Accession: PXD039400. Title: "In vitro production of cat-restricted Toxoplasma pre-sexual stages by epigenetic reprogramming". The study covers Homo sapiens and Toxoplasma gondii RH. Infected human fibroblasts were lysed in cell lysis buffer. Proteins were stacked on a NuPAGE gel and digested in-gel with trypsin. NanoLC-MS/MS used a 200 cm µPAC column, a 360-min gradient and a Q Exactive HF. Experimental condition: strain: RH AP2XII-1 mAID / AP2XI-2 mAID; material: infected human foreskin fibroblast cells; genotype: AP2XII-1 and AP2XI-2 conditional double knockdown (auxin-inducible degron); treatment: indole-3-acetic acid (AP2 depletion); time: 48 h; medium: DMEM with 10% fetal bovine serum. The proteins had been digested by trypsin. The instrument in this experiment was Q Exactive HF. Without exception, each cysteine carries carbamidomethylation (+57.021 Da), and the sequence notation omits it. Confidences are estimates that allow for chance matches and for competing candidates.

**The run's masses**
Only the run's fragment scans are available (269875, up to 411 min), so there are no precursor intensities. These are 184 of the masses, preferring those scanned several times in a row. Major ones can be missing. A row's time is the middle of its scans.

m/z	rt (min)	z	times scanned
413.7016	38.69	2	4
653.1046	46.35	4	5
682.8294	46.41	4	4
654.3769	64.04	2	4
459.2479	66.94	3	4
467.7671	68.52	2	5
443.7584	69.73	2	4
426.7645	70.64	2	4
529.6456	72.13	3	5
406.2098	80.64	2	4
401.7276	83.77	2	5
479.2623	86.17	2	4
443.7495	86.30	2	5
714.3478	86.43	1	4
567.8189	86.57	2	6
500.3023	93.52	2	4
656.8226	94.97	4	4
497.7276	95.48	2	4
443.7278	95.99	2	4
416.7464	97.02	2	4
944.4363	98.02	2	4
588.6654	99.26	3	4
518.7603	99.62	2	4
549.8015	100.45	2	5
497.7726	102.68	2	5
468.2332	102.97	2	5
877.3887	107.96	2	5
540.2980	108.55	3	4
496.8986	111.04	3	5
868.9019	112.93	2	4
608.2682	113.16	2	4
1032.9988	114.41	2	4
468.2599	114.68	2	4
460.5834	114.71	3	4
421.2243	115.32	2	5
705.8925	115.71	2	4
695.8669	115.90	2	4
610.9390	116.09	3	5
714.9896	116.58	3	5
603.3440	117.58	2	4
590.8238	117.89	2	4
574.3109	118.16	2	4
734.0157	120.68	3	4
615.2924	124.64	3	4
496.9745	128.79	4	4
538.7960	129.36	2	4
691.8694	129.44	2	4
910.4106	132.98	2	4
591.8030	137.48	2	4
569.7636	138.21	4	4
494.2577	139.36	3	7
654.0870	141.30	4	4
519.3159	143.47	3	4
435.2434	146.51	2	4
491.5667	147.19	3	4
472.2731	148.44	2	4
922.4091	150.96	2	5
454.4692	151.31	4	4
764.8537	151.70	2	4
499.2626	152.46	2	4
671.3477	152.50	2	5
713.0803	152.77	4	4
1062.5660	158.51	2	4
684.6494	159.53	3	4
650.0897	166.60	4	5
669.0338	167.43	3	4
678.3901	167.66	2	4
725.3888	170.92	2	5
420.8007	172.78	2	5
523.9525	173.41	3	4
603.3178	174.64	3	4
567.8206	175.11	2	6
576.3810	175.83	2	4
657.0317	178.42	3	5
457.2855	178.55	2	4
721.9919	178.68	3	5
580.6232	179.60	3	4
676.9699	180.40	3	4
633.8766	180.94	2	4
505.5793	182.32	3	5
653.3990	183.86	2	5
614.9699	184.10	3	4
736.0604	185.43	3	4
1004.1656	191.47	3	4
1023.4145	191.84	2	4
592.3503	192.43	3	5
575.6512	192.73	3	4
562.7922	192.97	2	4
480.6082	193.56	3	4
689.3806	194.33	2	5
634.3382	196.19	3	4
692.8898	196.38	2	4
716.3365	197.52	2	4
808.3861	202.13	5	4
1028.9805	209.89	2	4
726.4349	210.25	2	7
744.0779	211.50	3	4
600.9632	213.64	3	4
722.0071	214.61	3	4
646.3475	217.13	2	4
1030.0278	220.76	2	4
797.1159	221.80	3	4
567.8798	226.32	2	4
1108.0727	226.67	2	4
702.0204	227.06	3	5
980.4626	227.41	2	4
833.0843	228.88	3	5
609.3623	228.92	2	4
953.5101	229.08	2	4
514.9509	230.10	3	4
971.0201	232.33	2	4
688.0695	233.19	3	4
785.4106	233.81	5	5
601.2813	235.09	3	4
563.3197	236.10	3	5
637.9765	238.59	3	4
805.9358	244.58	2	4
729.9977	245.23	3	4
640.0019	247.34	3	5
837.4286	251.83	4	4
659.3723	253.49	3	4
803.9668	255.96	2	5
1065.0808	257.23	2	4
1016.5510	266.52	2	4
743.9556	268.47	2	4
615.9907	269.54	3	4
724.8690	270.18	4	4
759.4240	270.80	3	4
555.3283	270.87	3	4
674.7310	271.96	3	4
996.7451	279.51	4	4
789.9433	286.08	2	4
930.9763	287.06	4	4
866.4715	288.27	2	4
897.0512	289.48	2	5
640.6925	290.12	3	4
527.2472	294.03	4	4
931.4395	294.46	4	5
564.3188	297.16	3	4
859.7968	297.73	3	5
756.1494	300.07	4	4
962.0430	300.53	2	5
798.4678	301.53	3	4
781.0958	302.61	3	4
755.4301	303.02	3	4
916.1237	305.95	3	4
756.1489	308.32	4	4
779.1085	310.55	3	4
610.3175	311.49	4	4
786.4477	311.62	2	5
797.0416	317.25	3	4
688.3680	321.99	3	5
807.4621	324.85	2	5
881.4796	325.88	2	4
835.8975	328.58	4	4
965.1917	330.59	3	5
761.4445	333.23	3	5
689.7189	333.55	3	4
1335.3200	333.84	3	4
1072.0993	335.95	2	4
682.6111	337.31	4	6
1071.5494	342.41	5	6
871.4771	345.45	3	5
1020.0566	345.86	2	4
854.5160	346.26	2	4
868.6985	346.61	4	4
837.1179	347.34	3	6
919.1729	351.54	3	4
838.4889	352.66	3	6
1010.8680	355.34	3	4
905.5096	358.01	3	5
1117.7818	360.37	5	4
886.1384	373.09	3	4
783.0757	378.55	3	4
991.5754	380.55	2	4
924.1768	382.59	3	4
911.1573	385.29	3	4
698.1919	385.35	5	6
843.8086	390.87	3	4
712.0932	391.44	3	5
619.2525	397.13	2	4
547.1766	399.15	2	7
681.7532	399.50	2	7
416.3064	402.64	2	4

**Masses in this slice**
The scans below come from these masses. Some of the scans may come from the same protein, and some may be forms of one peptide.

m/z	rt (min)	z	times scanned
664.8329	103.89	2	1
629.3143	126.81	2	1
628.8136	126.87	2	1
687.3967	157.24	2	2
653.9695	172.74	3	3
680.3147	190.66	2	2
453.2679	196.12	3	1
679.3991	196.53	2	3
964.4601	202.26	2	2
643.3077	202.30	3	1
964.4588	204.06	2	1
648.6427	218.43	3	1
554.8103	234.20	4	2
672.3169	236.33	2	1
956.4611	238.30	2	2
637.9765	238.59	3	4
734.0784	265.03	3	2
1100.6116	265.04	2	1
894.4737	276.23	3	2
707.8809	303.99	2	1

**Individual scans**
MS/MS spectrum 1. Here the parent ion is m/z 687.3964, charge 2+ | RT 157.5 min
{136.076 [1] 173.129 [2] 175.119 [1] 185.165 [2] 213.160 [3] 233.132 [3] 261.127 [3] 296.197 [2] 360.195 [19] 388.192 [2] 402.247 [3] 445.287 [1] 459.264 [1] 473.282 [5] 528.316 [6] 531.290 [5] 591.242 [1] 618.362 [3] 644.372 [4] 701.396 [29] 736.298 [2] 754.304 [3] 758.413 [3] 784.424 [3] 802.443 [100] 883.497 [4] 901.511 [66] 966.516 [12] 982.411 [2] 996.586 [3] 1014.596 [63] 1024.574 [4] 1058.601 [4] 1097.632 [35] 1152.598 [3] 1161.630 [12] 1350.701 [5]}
Hits:
- LVM[Oxidation]LVTGIENIR (0.99)
Protein: asparagine--tRNA ligase (TGRH88_080960, A0A7J6K728, Toxoplasma gondii)
Fragment assignments: 175.119 -> y1+, 185.165 -> a2+, 213.160 -> b2+, 233.132 -> int. M[Oxidation]L-CO, 261.127 -> int. M[Oxidation]L, 296.197 -> b3-CH4SO+, 360.195 -> b3+, 402.247 -> y3+, 445.287 -> a4+, 459.264 -> int. VM[Oxidation]LV, 473.282 -> b4+, 531.290 -> y4+, 644.372 -> y5+, 701.396 -> y6+, 802.443 -> y7+, 883.497 -> y8-H2O+, 901.511 -> y8+, 996.586 -> y9-H2O+, 1014.596 -> y9+, 1097.632 -> y10-CH4SO+, 1161.630 -> y10+

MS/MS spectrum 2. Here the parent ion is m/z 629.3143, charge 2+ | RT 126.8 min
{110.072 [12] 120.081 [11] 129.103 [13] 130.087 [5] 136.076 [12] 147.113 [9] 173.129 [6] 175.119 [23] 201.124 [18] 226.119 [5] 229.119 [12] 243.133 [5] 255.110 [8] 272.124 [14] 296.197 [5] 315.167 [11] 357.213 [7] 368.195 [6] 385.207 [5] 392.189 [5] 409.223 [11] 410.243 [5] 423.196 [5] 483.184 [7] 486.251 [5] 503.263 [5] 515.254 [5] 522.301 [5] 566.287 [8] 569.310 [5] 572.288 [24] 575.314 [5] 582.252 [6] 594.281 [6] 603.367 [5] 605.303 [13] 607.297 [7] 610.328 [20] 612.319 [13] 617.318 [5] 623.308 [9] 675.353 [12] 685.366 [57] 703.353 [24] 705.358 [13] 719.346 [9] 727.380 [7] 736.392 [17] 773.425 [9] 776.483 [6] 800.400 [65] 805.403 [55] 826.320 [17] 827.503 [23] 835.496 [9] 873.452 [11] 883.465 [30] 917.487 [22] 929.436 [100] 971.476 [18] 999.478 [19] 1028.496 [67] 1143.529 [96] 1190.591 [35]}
Hits:
- LDVEDLYYAR as its M+1 isotope (0.99)
Protein: DEAD-box RNA helicase-like protein or U3 small nucleolar RNA-associated protein 25 (BN1205_018240, V4ZW48, Toxoplasma gondii)
Fragment assignments: 136.076 -> imm(Y), 175.119 -> y1+, 201.124 -> a2+, 229.119 -> b2+, 392.189 -> y3-NH3+, 409.223 -> y3+, 572.288 -> y4+, 685.366 -> y5+, 800.400 -> y6+, 929.436 -> y7+, 1028.496 -> y8+, 1143.529 -> y9+

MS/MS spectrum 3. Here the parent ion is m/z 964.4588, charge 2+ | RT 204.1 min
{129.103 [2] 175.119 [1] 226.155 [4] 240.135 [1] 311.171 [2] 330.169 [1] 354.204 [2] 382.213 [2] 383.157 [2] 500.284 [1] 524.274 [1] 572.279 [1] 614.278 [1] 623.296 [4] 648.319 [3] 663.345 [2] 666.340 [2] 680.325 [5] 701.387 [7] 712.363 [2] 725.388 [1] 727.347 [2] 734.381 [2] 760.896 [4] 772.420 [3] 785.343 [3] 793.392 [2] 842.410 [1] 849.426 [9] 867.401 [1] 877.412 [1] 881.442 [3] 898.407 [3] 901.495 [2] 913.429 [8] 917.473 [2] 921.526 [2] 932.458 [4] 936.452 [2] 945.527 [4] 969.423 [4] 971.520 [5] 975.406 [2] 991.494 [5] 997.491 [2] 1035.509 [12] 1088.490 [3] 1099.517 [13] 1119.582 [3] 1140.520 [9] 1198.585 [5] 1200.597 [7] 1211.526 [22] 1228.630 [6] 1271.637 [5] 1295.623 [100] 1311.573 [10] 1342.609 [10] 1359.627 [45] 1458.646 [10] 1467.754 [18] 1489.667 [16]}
Hits:
- DLDPKPYWWYM[Oxidation]ELR (0.90)
Protein: asparagine--tRNA ligase (TGRH88_080960, A0A7J6K728, Toxoplasma gondii)
Fragment assignments: 175.119 -> y1+, 500.284 -> y4-CH4SO+, 648.319 -> y9-CH4SO++, 666.340 -> b6+, 680.325 -> y9++, 727.347 -> y5+, 849.426 -> y6-CH4SO+, 877.412 -> b13++, 913.429 -> y6+, 932.458 -> precursor-CH4SO++, 997.491 -> b8-H2O+, 1035.509 -> y7-CH4SO+, 1099.517 -> y7+, 1295.623 -> y9-CH4SO+, 1342.609 -> y9-NH3+, 1359.627 -> y9+

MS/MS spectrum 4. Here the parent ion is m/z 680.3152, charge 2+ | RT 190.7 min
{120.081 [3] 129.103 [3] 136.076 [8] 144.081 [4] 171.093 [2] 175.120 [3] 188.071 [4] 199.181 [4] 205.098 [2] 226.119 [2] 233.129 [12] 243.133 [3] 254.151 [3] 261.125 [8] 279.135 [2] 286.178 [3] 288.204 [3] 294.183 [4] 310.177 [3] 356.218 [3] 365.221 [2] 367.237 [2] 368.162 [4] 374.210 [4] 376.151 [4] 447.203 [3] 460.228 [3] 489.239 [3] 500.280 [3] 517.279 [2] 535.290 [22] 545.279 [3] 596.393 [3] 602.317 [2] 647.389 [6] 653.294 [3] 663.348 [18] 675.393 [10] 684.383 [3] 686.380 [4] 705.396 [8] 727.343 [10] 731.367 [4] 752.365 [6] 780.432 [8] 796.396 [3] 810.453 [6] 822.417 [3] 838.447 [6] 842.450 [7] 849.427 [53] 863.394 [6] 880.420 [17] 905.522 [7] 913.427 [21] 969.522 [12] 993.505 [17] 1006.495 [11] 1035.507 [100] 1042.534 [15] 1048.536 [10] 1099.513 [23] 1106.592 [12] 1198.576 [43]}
Compared with scan 3, the neutral mass is about 568.29 Da lighter. The peaks in common include that scan's y1+, y5+, y6+ and y7+.
Hits:
- PYWWYM[Oxidation]ELR (0.99)
Protein: asparagine--tRNA ligase (TGRH88_080960, A0A7J6K728, Toxoplasma gondii)
Fragment assignments: 136.076 -> imm(Y), 175.120 -> y1+, 233.129 -> a2+, 261.125 -> b2+, 288.204 -> y2+, 447.203 -> b3+, 663.348 -> y5-CH4SO+, 727.343 -> y5+, 849.427 -> y6-CH4SO+, 913.427 -> y6+, 1035.507 -> y7-CH4SO+, 1099.513 -> y7+, 1198.576 -> y8-CH4SO+

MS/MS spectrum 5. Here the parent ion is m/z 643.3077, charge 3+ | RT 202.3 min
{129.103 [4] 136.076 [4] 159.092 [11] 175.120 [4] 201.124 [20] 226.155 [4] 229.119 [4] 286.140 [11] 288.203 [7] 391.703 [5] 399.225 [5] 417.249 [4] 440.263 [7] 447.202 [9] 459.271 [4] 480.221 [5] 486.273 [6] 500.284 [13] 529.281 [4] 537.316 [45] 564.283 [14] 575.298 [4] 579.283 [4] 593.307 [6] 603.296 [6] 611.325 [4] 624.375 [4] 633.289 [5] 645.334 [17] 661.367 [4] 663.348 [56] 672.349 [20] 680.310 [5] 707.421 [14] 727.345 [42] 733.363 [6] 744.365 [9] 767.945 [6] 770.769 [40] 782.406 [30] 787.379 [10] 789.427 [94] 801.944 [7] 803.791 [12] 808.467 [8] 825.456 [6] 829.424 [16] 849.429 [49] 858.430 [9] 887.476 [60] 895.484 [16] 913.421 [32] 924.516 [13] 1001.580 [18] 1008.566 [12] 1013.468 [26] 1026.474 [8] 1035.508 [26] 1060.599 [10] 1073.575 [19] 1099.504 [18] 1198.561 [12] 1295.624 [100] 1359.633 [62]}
The same neutral mass as scan 3, at another charge, but 2 min earlier. Recurring here: that scan's y1+, y5+, y6+, y7+, y9+ and y9++.
Hits:
- DLDPKPYWWYM[Oxidation]ELR (0.99)
Protein: asparagine--tRNA ligase (TGRH88_080960, A0A7J6K728, Toxoplasma gondii)
Fragment assignments: 136.076 -> imm(Y), 159.092 -> imm(W), 175.120 -> y1+, 201.124 -> a2+, 229.119 -> b2+, 288.203 -> y2+, 417.249 -> y3+, 447.202 -> int. PYW, 486.273 -> int. PKPY, 500.284 -> y4-CH4SO+, 564.283 -> y4+, 575.298 -> int. KPYW, 663.348 -> y5-CH4SO+, 672.349 -> int. PKPYW, 680.310 -> y9++, 727.345 -> y5+, 744.365 -> y10++, 829.424 -> b7+, 849.429 -> y6-CH4SO+, 858.430 -> int. PKPYWW, 913.421 -> y6+, 1035.508 -> y7-CH4SO+, 1099.504 -> y7+, 1295.624 -> y9-CH4SO+, 1359.633 -> y9+

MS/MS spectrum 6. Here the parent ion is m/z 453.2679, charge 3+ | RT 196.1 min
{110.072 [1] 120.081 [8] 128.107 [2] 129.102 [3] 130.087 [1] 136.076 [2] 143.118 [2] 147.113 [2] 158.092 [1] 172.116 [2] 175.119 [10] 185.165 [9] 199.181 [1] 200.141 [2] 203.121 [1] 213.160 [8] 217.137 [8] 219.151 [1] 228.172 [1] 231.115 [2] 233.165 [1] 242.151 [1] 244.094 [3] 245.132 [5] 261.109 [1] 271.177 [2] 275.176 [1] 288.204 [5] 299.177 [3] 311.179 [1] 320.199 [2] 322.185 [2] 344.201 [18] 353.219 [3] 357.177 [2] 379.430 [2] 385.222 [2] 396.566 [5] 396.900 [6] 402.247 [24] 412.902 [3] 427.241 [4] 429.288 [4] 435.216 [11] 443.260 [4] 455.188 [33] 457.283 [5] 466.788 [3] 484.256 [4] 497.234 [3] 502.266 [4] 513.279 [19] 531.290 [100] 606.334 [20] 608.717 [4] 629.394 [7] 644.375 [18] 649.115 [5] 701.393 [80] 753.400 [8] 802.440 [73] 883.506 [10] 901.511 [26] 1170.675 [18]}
Against scan 1, the neutral mass is about 16.00 Da lighter. Shared peaks include scan 1's b2+, y1+, y3+, y4+, y5+, y6+, y7+ and y8+. Moved by the same mass: that scan's b3+ to 344.201, b4+ to 457.283.
Hits:
- LVMLVTGIENIR (0.99)
Protein: asparagine--tRNA ligase (TGRH88_080960, A0A7J6K728, Toxoplasma gondii)
Fragment assignments: 158.092 -> y1-NH3+, 175.119 -> y1+, 185.165 -> a2+, 203.121 -> int. VM-CO, 213.160 -> b2+, 217.137 -> int. ML-CO, 231.115 -> int. VM, 244.094 -> int. EN, 245.132 -> int. ML, 271.177 -> y2-NH3+, 288.204 -> y2+, 344.201 -> b3+, 357.177 -> int. IEN, 385.222 -> y3-NH3+, 402.247 -> y3+, 429.288 -> a4+, 457.283 -> b4+, 513.279 -> y4-H2O+, 531.290 -> y4+, 644.375 -> y5+, 701.393 -> y6+, 802.440 -> y7+, 883.506 -> y8-H2O+, 901.511 -> y8+

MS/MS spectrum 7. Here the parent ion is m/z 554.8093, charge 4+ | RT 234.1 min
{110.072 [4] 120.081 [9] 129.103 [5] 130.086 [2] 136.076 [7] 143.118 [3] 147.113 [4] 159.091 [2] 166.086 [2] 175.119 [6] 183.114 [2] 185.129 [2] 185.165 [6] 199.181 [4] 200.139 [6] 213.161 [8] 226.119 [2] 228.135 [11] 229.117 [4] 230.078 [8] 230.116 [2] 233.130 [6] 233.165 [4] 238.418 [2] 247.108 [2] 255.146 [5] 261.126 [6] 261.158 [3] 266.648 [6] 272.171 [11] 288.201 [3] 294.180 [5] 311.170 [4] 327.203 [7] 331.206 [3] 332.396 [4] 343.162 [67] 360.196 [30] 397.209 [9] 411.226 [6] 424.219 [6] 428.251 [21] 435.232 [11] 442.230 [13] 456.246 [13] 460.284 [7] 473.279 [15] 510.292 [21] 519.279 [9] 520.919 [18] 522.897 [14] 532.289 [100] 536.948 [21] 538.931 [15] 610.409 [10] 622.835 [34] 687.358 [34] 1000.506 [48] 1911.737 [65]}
Relative to scan 1, this peptide measures about 842.43 Da heavier. Shared peaks include that scan's b2+, b3+, b4+ and y1+.
Hits:
- LVM[Oxidation]LVTGIENIRDTIPYPR (0.99)
Protein: asparagine--tRNA ligase (TGRH88_080960, A0A7J6K728, Toxoplasma gondii)
Fragment assignments: 136.076 -> imm(Y), 175.119 -> y1+, 185.165 -> a2+, 200.139 -> int. NI-CO, 213.161 -> b2+, 228.135 -> int. NI, 233.130 -> int. M[Oxidation]L-CO, 255.146 -> y2-NH3+, 261.126 -> int. M[Oxidation]L, 266.648 -> y4++, 272.171 -> y2+, 360.196 -> b3+, 435.232 -> y3+, 473.279 -> b4+, 532.289 -> y4+, 622.835 -> y10++, 687.358 -> y11++, 1000.506 -> y8-NH3+

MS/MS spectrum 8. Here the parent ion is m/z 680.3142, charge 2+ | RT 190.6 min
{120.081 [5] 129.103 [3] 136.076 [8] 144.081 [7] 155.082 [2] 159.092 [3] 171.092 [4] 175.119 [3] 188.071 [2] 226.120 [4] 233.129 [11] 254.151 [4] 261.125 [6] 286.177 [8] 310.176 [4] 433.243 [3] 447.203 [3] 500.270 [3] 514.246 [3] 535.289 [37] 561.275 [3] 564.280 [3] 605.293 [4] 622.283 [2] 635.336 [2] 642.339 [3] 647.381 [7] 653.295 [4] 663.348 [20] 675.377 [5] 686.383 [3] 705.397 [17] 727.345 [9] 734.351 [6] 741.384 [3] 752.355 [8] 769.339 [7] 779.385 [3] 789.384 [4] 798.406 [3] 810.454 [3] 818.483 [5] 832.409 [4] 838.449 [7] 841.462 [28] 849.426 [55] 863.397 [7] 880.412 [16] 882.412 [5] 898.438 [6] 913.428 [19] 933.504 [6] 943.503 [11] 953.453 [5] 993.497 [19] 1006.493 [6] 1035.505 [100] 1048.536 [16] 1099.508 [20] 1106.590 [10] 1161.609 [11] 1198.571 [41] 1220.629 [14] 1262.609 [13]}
The same precursor as scan 4 and at about the same time. Recurring here: scan 4's b2+, b3+, y1+, y5+, y6+ and y7+.
Hits:
- PYWWYM[Oxidation]ELR (0.75)
- another sequence or form (0.25)
Protein: asparagine--tRNA ligase (TGRH88_080960, A0A7J6K728, Toxoplasma gondii), if the peptide is right
Fragment assignments: 136.076 -> imm(Y), 159.092 -> imm(W), 175.119 -> y1+, 233.129 -> a2+, 261.125 -> b2+, 447.203 -> b3+, 564.280 -> y4+, 663.348 -> y5-CH4SO+, 727.345 -> y5+, 849.426 -> y6-CH4SO+, 913.428 -> y6+, 1035.505 -> y7-CH4SO+, 1099.508 -> y7+, 1198.571 -> y8-CH4SO+

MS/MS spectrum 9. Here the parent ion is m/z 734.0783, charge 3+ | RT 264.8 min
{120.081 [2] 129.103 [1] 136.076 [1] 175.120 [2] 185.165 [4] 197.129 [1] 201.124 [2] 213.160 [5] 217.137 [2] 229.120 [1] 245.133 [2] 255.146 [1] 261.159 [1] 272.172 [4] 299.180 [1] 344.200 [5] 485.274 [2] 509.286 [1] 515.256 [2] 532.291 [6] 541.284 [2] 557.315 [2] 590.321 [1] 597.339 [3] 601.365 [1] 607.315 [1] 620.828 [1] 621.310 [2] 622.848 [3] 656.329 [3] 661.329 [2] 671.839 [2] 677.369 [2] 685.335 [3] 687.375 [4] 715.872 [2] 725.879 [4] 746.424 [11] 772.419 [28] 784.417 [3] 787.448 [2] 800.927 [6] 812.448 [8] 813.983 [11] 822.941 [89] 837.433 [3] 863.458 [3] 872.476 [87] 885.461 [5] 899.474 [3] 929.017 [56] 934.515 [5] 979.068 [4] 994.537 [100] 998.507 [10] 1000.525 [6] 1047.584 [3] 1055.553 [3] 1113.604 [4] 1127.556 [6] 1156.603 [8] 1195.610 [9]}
Relative to scan 7, the neutral mass is about 16.00 Da lighter. Recurring here: that scan's b2+, y1+, y2+, y4+ and y10++. Shifted by that mass: scan 7's b3+ to 344.200.
Hits:
- LVMLVTGIENIRDTIPYPR (0.99)
Protein: asparagine--tRNA ligase (TGRH88_080960, A0A7J6K728, Toxoplasma gondii)
Fragment assignments: 136.076 -> imm(Y), 175.120 -> y1+, 185.165 -> a2+, 201.124 -> int. VT, 213.160 -> b2+, 217.137 -> int. ML-CO, 245.133 -> int. ML, 255.146 -> y2-NH3+, 272.172 -> y2+, 344.200 -> b3+, 532.291 -> y4+, 557.315 -> y9-NH3++, 622.848 -> y10++, 746.424 -> y6+, 772.419 -> y13++, 822.941 -> y14++, 872.476 -> y15++, 929.017 -> y16++, 994.537 -> y17++, 1000.525 -> y8-NH3+, 1113.604 -> y9-NH3+

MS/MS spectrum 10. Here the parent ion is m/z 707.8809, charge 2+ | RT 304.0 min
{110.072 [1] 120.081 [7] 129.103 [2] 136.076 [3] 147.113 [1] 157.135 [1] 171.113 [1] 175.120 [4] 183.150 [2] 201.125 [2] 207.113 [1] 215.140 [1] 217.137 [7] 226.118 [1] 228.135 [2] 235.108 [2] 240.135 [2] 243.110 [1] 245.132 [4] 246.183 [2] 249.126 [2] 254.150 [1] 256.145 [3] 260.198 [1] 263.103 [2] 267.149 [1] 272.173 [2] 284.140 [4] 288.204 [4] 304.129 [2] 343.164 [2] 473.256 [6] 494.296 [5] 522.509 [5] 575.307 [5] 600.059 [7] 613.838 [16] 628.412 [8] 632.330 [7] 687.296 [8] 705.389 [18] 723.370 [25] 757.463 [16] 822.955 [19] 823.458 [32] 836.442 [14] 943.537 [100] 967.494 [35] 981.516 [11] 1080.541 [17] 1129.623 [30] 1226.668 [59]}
Hits:
- STPWWENLLLR (0.99)
Protein: DEAD-box RNA helicase-like protein or U3 small nucleolar RNA-associated protein 25 (BN1205_018240, V4ZW48, Toxoplasma gondii)
Fragment assignments: 175.120 -> y1+, 228.135 -> int. NL, 256.145 -> int. PW-CO, 284.140 -> int. PW, 288.204 -> y2+, 613.838 -> y9++, 628.412 -> y5+, 757.463 -> y6+, 943.537 -> y7+, 1129.623 -> y8+, 1226.668 -> y9+

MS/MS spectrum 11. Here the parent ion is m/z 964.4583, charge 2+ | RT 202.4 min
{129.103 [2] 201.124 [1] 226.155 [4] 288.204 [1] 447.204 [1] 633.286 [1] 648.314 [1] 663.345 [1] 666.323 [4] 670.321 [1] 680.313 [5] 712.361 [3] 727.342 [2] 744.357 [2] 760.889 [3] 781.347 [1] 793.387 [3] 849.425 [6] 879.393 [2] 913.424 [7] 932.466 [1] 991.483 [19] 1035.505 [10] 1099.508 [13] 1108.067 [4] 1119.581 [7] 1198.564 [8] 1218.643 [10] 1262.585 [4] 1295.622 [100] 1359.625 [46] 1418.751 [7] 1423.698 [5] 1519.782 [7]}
The same neutral mass as scan 5, at another charge and at about the same time. Recurring here: that scan's y2+, y5+, y6+, y7+, y9+, y9++ and y10++.
Hits:
- DLDPKPYWWYM[Oxidation]ELR (0.99)
Protein: asparagine--tRNA ligase (TGRH88_080960, A0A7J6K728, Toxoplasma gondii)
Fragment assignments: 201.124 -> a2+, 288.204 -> y2+, 447.204 -> int. PYW, 633.286 -> int. PYWW, 648.314 -> y9-CH4SO++, 663.345 -> y5-CH4SO+, 680.313 -> y9++, 712.361 -> y10-CH4SO++, 727.342 -> y5+, 744.357 -> y10++, 849.425 -> y6-CH4SO+, 913.424 -> y6+, 1035.505 -> y7-CH4SO+, 1099.508 -> y7+, 1198.564 -> y8-CH4SO+, 1262.585 -> y8+, 1295.622 -> y9-CH4SO+, 1359.625 -> y9+
Likely co-fragmented peptide: FAIQTDPNSNDGLVTVVKPIDFETNR [z=3] - 666.323 -> y5+, 781.347 -> y6+, 991.483 -> y8+, 1119.581 -> y9+, 1218.643 -> y10+

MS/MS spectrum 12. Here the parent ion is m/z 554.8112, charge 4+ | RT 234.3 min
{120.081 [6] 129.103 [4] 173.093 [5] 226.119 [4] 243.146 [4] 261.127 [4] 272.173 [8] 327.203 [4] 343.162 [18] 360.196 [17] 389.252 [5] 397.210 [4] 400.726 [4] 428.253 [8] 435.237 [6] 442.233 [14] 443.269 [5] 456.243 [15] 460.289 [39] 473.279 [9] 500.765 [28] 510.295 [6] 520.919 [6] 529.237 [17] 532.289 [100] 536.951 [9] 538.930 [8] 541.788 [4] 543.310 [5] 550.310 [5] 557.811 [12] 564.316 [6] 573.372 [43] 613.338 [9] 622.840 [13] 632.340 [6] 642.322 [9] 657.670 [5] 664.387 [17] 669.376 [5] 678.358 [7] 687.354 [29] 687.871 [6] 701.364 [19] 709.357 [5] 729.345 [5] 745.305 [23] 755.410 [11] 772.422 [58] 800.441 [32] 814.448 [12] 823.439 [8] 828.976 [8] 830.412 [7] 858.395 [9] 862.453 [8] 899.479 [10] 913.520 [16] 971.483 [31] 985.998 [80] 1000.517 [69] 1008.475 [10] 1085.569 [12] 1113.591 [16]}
The same precursor as scan 7 and at about the same time. Shared peaks include scan 7's b3+, b4+, y2+, y3+, y4+ and y10++.
Hits:
- LVM[Oxidation]LVTGIENIRDTIPYPR (0.90)
Protein: asparagine--tRNA ligase (TGRH88_080960, A0A7J6K728, Toxoplasma gondii)
Fragment assignments: 272.173 -> y2+, 360.196 -> b3+, 435.237 -> y3+, 473.279 -> b4+, 500.765 -> y8-NH3++, 532.289 -> y4+, 550.310 -> precursor-H2O++++, 622.840 -> y10++, 678.358 -> y11-H2O++, 772.422 -> y13++, 1000.517 -> y8-NH3+

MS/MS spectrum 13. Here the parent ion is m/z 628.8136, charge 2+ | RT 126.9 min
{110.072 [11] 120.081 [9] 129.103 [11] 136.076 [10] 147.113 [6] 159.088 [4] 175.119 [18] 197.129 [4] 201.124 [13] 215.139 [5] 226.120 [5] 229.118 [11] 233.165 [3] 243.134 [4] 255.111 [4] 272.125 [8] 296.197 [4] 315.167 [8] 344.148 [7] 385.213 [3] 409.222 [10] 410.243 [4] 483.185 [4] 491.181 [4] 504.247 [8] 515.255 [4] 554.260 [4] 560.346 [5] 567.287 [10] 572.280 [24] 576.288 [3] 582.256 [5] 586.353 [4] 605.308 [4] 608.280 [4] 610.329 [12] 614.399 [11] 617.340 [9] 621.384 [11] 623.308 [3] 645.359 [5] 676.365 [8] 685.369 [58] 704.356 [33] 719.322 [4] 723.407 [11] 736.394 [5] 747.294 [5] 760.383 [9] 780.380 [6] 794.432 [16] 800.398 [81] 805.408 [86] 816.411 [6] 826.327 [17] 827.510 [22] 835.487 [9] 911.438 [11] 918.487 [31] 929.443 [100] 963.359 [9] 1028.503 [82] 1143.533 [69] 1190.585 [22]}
Hits:
- LDVEDLYYAR (0.99)
Protein: DEAD-box RNA helicase-like protein or U3 small nucleolar RNA-associated protein 25 (BN1205_018240, V4ZW48, Toxoplasma gondii)
Fragment assignments: 136.076 -> imm(Y), 175.119 -> y1+, 201.124 -> a2+, 229.118 -> b2+, 344.148 -> int. DVE, 409.222 -> y3+, 572.280 -> y4+, 685.369 -> y5+, 800.398 -> y6+, 911.438 -> y7-H2O+, 929.443 -> y7+, 1028.503 -> y8+, 1143.533 -> y9+

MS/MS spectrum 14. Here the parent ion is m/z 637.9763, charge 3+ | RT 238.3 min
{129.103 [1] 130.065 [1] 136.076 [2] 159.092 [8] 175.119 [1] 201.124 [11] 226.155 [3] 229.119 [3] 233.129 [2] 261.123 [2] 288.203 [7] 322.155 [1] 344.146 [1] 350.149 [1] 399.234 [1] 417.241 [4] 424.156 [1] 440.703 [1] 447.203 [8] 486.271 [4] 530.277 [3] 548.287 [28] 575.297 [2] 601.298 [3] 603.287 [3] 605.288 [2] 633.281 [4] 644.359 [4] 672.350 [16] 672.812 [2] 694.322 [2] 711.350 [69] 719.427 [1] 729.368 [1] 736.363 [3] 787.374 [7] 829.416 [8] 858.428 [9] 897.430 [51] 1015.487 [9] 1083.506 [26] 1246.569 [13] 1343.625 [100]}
Against scan 5, the neutral mass is about 15.99 Da lighter. Recurring here: scan 5's b2+, b7+, y1+, y2+ and y3+. Shifted by that mass: scan 5's y4+ to 548.287, y5+ to 711.350, y6+ to 897.430, y7+ to 1083.506, y9+ to 1343.625.
Hits:
- DLDPKPYWWYMELR (0.99)
Protein: asparagine--tRNA ligase (TGRH88_080960, A0A7J6K728, Toxoplasma gondii)
Fragment assignments: 136.076 -> imm(Y), 159.092 -> imm(W), 175.119 -> y1+, 201.124 -> a2+, 226.155 -> int. PK, 229.119 -> b2+, 233.129 -> int. PY-CO, 261.123 -> int. PY, 288.203 -> y2+, 322.155 -> int. YW-CO, 344.146 -> b3+, 350.149 -> int. YW, 399.234 -> y3-H2O+, 417.241 -> y3+, 424.156 -> int. YME, 440.703 -> y6-NH3++, 447.203 -> int. PYW, 486.271 -> int. PKPY, 530.277 -> y4-H2O+, 548.287 -> y4+, 575.297 -> int. KPYW, 633.281 -> int. PYWW, 672.350 -> int. PKPYW, 694.322 -> y5-NH3+, 711.350 -> y5+, 736.363 -> y10++, 829.416 -> b7+, 858.428 -> int. PKPYWW, 897.430 -> y6+, 1015.487 -> b8+, 1083.506 -> y7+, 1246.569 -> y8+, 1343.625 -> y9+

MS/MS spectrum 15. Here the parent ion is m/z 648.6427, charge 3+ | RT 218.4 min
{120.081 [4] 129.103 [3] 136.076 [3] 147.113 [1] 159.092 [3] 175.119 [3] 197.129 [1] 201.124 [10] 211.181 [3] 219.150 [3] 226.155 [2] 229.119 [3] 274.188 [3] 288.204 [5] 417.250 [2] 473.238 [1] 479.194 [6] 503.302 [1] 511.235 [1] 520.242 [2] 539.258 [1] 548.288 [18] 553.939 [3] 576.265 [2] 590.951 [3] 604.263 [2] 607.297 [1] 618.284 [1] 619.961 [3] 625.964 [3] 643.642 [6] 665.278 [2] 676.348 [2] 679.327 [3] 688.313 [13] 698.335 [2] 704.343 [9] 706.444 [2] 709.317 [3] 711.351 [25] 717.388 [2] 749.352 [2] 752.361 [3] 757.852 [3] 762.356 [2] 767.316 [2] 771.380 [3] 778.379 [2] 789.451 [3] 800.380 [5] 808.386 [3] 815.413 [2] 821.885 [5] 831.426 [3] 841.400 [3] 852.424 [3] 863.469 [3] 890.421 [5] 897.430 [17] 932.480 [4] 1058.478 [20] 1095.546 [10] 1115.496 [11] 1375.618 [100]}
Relative to scan 14, this peptide measures about 32.00 Da heavier. Shared peaks include scan 14's b2+, y1+, y2+, y3+, y4+, y5+ and y6+. Moved by the same mass, divided by the ion's charge: scan 14's y7+ to 1115.496, y9+ to 1375.618, y10++ to 752.361.
Hits:
- DLDPKPYW[Dioxidation]WYMELR (0.90)
Protein: asparagine--tRNA ligase (TGRH88_080960, A0A7J6K728, Toxoplasma gondii)
Fragment assignments: 136.076 -> imm(Y), 159.092 -> imm(W), 175.119 -> y1+, 201.124 -> a2+, 226.155 -> int. PK, 229.119 -> b2+, 288.204 -> y2+, 417.250 -> y3+, 479.194 -> int. PYW[Dioxidation], 548.288 -> y4+, 665.278 -> int. PYW[Dioxidation]W, 688.313 -> y9++, 704.343 -> int. PKPYW[Dioxidation], 711.351 -> y5+, 752.361 -> y10++, 890.421 -> int. PKPYW[Dioxidation]W, 897.430 -> y6+, 1115.496 -> y7+, 1375.618 -> y9+

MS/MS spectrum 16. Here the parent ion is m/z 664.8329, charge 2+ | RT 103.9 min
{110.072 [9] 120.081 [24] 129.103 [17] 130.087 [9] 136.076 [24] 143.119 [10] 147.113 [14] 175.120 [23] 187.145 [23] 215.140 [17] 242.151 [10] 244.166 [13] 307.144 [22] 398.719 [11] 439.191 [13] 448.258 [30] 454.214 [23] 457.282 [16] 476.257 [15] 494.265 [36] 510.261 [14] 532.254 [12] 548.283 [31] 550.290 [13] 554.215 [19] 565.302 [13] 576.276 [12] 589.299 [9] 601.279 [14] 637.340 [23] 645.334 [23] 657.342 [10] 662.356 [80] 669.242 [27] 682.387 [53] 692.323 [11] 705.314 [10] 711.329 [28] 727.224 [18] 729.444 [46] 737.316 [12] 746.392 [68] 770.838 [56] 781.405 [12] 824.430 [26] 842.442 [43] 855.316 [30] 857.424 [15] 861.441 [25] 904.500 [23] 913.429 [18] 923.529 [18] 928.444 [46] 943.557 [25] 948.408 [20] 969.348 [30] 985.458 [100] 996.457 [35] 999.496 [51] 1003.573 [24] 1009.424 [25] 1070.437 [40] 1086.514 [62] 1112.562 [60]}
Hits:
- AGLTGAQQFFCK as its M+1 isotope (0.99)
Protein: DEAD-box RNA helicase-like protein or U3 small nucleolar RNA-associated protein 25 (BN1205_018240, V4ZW48, Toxoplasma gondii)
Fragment assignments: 120.081 -> imm(F), 129.103 -> y1-H2O+, 130.087 -> y1-NH3+, 147.113 -> y1+, 242.151 -> b3+, 307.144 -> y2+, 454.214 -> y3+, 601.279 -> y4+, 857.424 -> b9-NH3+, 928.444 -> y7+, 985.458 -> y8+, 1086.514 -> y9+

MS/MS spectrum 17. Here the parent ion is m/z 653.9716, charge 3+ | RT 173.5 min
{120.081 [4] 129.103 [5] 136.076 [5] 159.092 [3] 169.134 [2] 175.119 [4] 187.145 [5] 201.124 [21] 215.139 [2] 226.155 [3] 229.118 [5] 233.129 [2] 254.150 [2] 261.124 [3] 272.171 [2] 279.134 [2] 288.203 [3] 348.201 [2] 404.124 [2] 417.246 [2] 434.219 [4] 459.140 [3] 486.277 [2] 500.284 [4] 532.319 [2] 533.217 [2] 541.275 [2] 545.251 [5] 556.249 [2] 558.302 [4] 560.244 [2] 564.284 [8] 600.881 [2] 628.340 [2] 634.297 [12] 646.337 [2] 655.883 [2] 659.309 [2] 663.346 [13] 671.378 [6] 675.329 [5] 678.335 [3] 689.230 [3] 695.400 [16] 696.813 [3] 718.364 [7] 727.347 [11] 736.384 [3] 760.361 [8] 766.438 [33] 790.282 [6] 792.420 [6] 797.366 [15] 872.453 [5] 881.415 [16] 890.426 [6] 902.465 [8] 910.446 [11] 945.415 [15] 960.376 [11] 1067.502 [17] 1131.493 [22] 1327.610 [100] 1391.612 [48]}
Against scan 15, this peptide measures about 15.99 Da heavier. The peaks in common include scan 15's b2+, y1+, y2+ and y3+. Moved by the same mass, divided by the ion's charge: scan 15's y4+ to 564.284, y5+ to 727.347, y7+ to 1131.493, y9+ to 1391.612, y10++ to 760.361.
Hits:
- DLDPKPYWW[Dioxidation]YM[Oxidation]ELR (0.90)
Protein: asparagine--tRNA ligase (TGRH88_080960, A0A7J6K728, Toxoplasma gondii)
Fragment assignments: 136.076 -> imm(Y), 159.092 -> imm(W), 175.119 -> y1+, 201.124 -> a2+, 229.118 -> b2+, 288.203 -> y2+, 417.246 -> y3+, 500.284 -> y4-CH4SO+, 564.284 -> y4+, 663.346 -> y5-CH4SO+, 727.347 -> y5+, 760.361 -> y10++, 881.415 -> y6-CH4SO+, 890.426 -> int. PKPYWW[Dioxidation], 945.415 -> y6+, 1067.502 -> y7-CH4SO+, 1131.493 -> y7+, 1327.610 -> y9-CH4SO+, 1391.612 -> y9+

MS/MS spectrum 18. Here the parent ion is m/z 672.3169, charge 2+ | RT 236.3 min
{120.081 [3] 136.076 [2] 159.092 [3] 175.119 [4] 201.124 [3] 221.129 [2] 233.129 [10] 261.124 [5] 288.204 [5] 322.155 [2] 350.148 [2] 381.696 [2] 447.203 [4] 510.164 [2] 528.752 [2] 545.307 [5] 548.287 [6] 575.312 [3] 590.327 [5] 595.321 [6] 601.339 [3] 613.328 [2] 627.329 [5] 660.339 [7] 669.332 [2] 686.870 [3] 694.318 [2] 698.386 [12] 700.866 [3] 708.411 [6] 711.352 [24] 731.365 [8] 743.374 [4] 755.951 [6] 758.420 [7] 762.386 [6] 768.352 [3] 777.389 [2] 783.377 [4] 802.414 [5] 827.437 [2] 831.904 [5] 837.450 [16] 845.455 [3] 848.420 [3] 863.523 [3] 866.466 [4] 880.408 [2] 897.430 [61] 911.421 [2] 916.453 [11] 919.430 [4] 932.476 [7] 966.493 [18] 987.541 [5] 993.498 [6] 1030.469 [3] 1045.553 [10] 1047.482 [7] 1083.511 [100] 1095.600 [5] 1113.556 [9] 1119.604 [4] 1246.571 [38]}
Compared with scan 4, this peptide measures about 16.00 Da lighter. Recurring here: scan 4's b2+, b3+, y1+ and y2+. Shifted by that mass: scan 4's y5+ to 711.352, y6+ to 897.430, y7+ to 1083.511.
Hits:
- PYWWYMELR (0.99)
Protein: asparagine--tRNA ligase (TGRH88_080960, A0A7J6K728, Toxoplasma gondii)
Fragment assignments: 136.076 -> imm(Y), 159.092 -> imm(W), 175.119 -> y1+, 233.129 -> a2+, 261.124 -> b2+, 288.204 -> y2+, 447.203 -> b3+, 548.287 -> y4+, 694.318 -> y5-NH3+, 711.352 -> y5+, 880.408 -> y6-NH3+, 897.430 -> y6+, 1083.511 -> y7+, 1246.571 -> y8+

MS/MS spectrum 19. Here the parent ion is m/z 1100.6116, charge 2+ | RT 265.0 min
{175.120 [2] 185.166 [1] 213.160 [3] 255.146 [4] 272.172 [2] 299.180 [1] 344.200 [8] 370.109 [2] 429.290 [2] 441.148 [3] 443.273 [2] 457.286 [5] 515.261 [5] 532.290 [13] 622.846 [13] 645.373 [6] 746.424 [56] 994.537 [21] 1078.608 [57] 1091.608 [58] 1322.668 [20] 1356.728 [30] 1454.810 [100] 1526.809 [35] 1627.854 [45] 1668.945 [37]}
Same neutral mass as scan 9, in a different charge state and at about the same time. Recurring here: that scan's b2+, b3+, y1+, y2+, y4+, y6+, y10++ and y17++.
Hits:
- LVMLVTGIENIRDTIPYPR (0.99)
Protein: asparagine--tRNA ligase (TGRH88_080960, A0A7J6K728, Toxoplasma gondii)
Fragment assignments: 175.120 -> y1+, 185.166 -> a2+, 213.160 -> b2+, 255.146 -> y2-NH3+, 272.172 -> y2+, 344.200 -> b3+, 429.290 -> a4+, 443.273 -> int. VMLV, 457.286 -> b4+, 515.261 -> y4-NH3+, 532.290 -> y4+, 622.846 -> y10++, 645.373 -> y5+, 746.424 -> y6+, 994.537 -> y17++, 1091.608 -> precursor-H2O++, 1454.810 -> b13+, 1526.809 -> y13-NH3+, 1627.854 -> y14-NH3+, 1668.945 -> b15+

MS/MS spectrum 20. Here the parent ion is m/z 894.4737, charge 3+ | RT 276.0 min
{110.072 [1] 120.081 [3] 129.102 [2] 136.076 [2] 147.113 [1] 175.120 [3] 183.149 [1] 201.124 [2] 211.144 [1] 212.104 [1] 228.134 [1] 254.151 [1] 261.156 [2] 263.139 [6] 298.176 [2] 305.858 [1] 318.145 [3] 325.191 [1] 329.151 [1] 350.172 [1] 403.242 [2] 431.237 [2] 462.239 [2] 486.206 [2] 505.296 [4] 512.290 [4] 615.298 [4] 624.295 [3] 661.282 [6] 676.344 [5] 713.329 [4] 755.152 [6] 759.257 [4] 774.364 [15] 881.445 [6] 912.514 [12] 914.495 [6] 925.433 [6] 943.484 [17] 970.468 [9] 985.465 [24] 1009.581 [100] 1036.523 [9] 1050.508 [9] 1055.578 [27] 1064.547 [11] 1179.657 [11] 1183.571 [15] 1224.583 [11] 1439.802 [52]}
Hits:
- IPETAFDPNVASPYGLPSSLLHSLR (0.90)
Protein: DEAD-box RNA helicase-like protein or U3 small nucleolar RNA-associated protein 25 (BN1205_018240, V4ZW48, Toxoplasma gondii)
Fragment assignments: 110.072 -> imm(H), 120.081 -> imm(F), 136.076 -> imm(Y), 175.120 -> y1+, 183.149 -> a2+, 201.124 -> int. SL, 211.144 -> b2+, 212.104 -> int. PN, 298.176 -> int. LPS, 318.145 -> int. PYG, 505.296 -> y9++, 512.290 -> y4+, 661.282 -> int. PETAFD, 774.364 -> b7+, 912.514 -> y8+, 985.465 -> b9+, 1009.581 -> y9+, 1224.583 -> b12-H2O+, 1439.802 -> y13+

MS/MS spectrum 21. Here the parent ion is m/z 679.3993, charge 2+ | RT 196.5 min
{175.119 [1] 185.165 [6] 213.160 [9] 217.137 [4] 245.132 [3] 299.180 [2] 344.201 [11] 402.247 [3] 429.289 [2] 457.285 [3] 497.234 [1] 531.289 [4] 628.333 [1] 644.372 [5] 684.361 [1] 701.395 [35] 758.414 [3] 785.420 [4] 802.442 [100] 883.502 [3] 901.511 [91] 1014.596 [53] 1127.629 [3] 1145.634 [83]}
Same neutral mass as scan 6, at another charge and at about the same time. Shared peaks include scan 6's b4+, y1+, y3+, y4+, y5+, y6+, y7+ and y8+.
Hits:
- LVMLVTGIENIR (0.99)
Protein: asparagine--tRNA ligase (TGRH88_080960, A0A7J6K728, Toxoplasma gondii)
Fragment assignments: 175.119 -> y1+, 185.165 -> a2+, 213.160 -> b2+, 217.137 -> int. ML-CO, 245.132 -> int. ML, 344.201 -> b3+, 402.247 -> y3+, 429.289 -> a4+, 457.285 -> b4+, 531.289 -> y4+, 644.372 -> y5+, 701.395 -> y6+, 785.420 -> y7-NH3+, 802.442 -> y7+, 883.502 -> y8-H2O+, 901.511 -> y8+, 1014.596 -> y9+, 1127.629 -> y10-H2O+, 1145.634 -> y10+

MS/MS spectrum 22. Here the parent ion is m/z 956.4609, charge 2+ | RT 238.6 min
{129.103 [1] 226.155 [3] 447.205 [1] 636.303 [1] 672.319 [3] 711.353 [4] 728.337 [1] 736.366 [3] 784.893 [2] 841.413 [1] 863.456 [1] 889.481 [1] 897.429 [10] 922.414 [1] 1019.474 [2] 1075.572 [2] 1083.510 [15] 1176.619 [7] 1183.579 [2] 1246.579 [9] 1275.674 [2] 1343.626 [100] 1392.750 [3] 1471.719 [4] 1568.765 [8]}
Same neutral mass as scan 14, at another charge and at about the same time. Recurring here: scan 14's y5+, y6+, y7+, y8+, y9+ and y10++.
Hits:
- DLDPKPYWWYMELR (0.99)
Protein: asparagine--tRNA ligase (TGRH88_080960, A0A7J6K728, Toxoplasma gondii)
Fragment assignments: 226.155 -> int. PK, 447.205 -> int. PYW, 672.319 -> y9++, 711.353 -> y5+, 736.366 -> y10++, 784.893 -> y11++, 897.429 -> y6+, 1083.510 -> y7+, 1246.579 -> y8+, 1343.626 -> y9+, 1471.719 -> y10+, 1568.765 -> y11+

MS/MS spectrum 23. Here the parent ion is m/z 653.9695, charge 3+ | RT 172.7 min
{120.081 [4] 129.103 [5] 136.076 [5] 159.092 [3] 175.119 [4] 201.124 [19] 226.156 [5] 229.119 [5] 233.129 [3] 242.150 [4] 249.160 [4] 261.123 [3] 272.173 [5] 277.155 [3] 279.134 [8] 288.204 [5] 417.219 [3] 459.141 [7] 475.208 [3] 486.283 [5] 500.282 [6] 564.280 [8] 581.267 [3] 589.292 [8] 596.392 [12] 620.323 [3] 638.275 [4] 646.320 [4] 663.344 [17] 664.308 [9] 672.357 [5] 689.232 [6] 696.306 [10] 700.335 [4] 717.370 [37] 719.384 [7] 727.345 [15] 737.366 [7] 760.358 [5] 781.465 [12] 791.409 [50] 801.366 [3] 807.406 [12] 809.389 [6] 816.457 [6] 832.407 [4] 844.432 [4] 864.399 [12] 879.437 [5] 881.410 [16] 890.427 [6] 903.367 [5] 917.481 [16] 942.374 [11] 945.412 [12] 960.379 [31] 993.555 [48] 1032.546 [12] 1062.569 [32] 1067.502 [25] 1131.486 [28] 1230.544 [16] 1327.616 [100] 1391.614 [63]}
Same precursor as scan 17. Shared peaks include that scan's y1+, y2+, y4+, y5+, y6+, y7+, y9+ and y10++.
Hits:
- DLDPKPYWW[Dioxidation]YM[Oxidation]ELR (0.85)
- another sequence or form (0.15)
Protein: asparagine--tRNA ligase (TGRH88_080960, A0A7J6K728, Toxoplasma gondii)
Fragment assignments: 136.076 -> imm(Y), 159.092 -> imm(W), 175.119 -> y1+, 201.124 -> a2+, 229.119 -> b2+, 288.204 -> y2+, 500.282 -> y4-CH4SO+, 564.280 -> y4+, 663.344 -> y5-CH4SO+, 664.308 -> y9-CH4SO++, 696.306 -> y9++, 727.345 -> y5+, 760.358 -> y10++, 890.427 -> int. PKPYWW[Dioxidation], 945.412 -> y6+, 1067.502 -> y7-CH4SO+, 1131.486 -> y7+, 1327.616 -> y9-CH4SO+, 1391.614 -> y9+

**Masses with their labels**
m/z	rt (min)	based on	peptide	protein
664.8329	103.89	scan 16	AGLTGAQQFFCK as its M+1 isotope	DEAD-box RNA helicase-like protein or U3 small nucleolar RNA-associated protein 25 (V4ZW48)
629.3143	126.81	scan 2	LDVEDLYYAR as its M+1 isotope	DEAD-box RNA helicase-like protein or U3 small nucleolar RNA-associated protein 25 (V4ZW48)
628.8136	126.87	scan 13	LDVEDLYYAR	DEAD-box RNA helicase-like protein or U3 small nucleolar RNA-associated protein 25 (V4ZW48)
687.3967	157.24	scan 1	LVM[Oxidation]LVTGIENIR	asparagine--tRNA ligase (A0A7J6K728)
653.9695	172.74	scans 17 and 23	DLDPKPYWW[Dioxidation]YM[Oxidation]ELR	asparagine--tRNA ligase (A0A7J6K728)
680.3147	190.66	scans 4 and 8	PYWWYM[Oxidation]ELR	asparagine--tRNA ligase (A0A7J6K728)
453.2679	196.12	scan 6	LVMLVTGIENIR	asparagine--tRNA ligase (A0A7J6K728)
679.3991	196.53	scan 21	LVMLVTGIENIR	asparagine--tRNA ligase (A0A7J6K728)
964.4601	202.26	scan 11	DLDPKPYWWYM[Oxidation]ELR	asparagine--tRNA ligase (A0A7J6K728)
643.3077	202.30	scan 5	DLDPKPYWWYM[Oxidation]ELR	asparagine--tRNA ligase (A0A7J6K728)
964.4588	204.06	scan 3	DLDPKPYWWYM[Oxidation]ELR	asparagine--tRNA ligase (A0A7J6K728)
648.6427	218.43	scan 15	DLDPKPYW[Dioxidation]WYMELR	asparagine--tRNA ligase (A0A7J6K728)
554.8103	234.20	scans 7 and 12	LVM[Oxidation]LVTGIENIRDTIPYPR	asparagine--tRNA ligase (A0A7J6K728)
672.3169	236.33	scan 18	PYWWYMELR	asparagine--tRNA ligase (A0A7J6K728)
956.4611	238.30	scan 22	DLDPKPYWWYMELR	asparagine--tRNA ligase (A0A7J6K728)
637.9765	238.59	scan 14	DLDPKPYWWYMELR	asparagine--tRNA ligase (A0A7J6K728)
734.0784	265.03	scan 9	LVMLVTGIENIRDTIPYPR	asparagine--tRNA ligase (A0A7J6K728)
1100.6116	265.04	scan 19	LVMLVTGIENIRDTIPYPR	asparagine--tRNA ligase (A0A7J6K728)
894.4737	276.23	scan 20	IPETAFDPNVASPYGLPSSLLHSLR	DEAD-box RNA helicase-like protein or U3 small nucleolar RNA-associated protein 25 (V4ZW48)
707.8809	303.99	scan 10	STPWWENLLLR	DEAD-box RNA helicase-like protein or U3 small nucleolar RNA-associated protein 25 (V4ZW48)

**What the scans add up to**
- Scans 1, 3, 4, 5, 6, 7, 9, 11, 12, 14, 15, 17, 18, 19, 21, 22 and 23: 4 peptides of asparagine--tRNA ligase (TGRH88_080960, A0A7J6K728, Toxoplasma gondii). These scans cover residues 621-634 and 651-669 of its 676 residues. Scan 8 may belong here too.
- Scans 2, 10, 13, 16 and 20: 4 peptides of DEAD-box RNA helicase-like protein or U3 small nucleolar RNA-associated protein 25 (BN1205_018240, V4ZW48, Toxoplasma gondii). These scans cover residues 30-39, 504-528, 985-995 and 1035-1046 of its 1243 residues.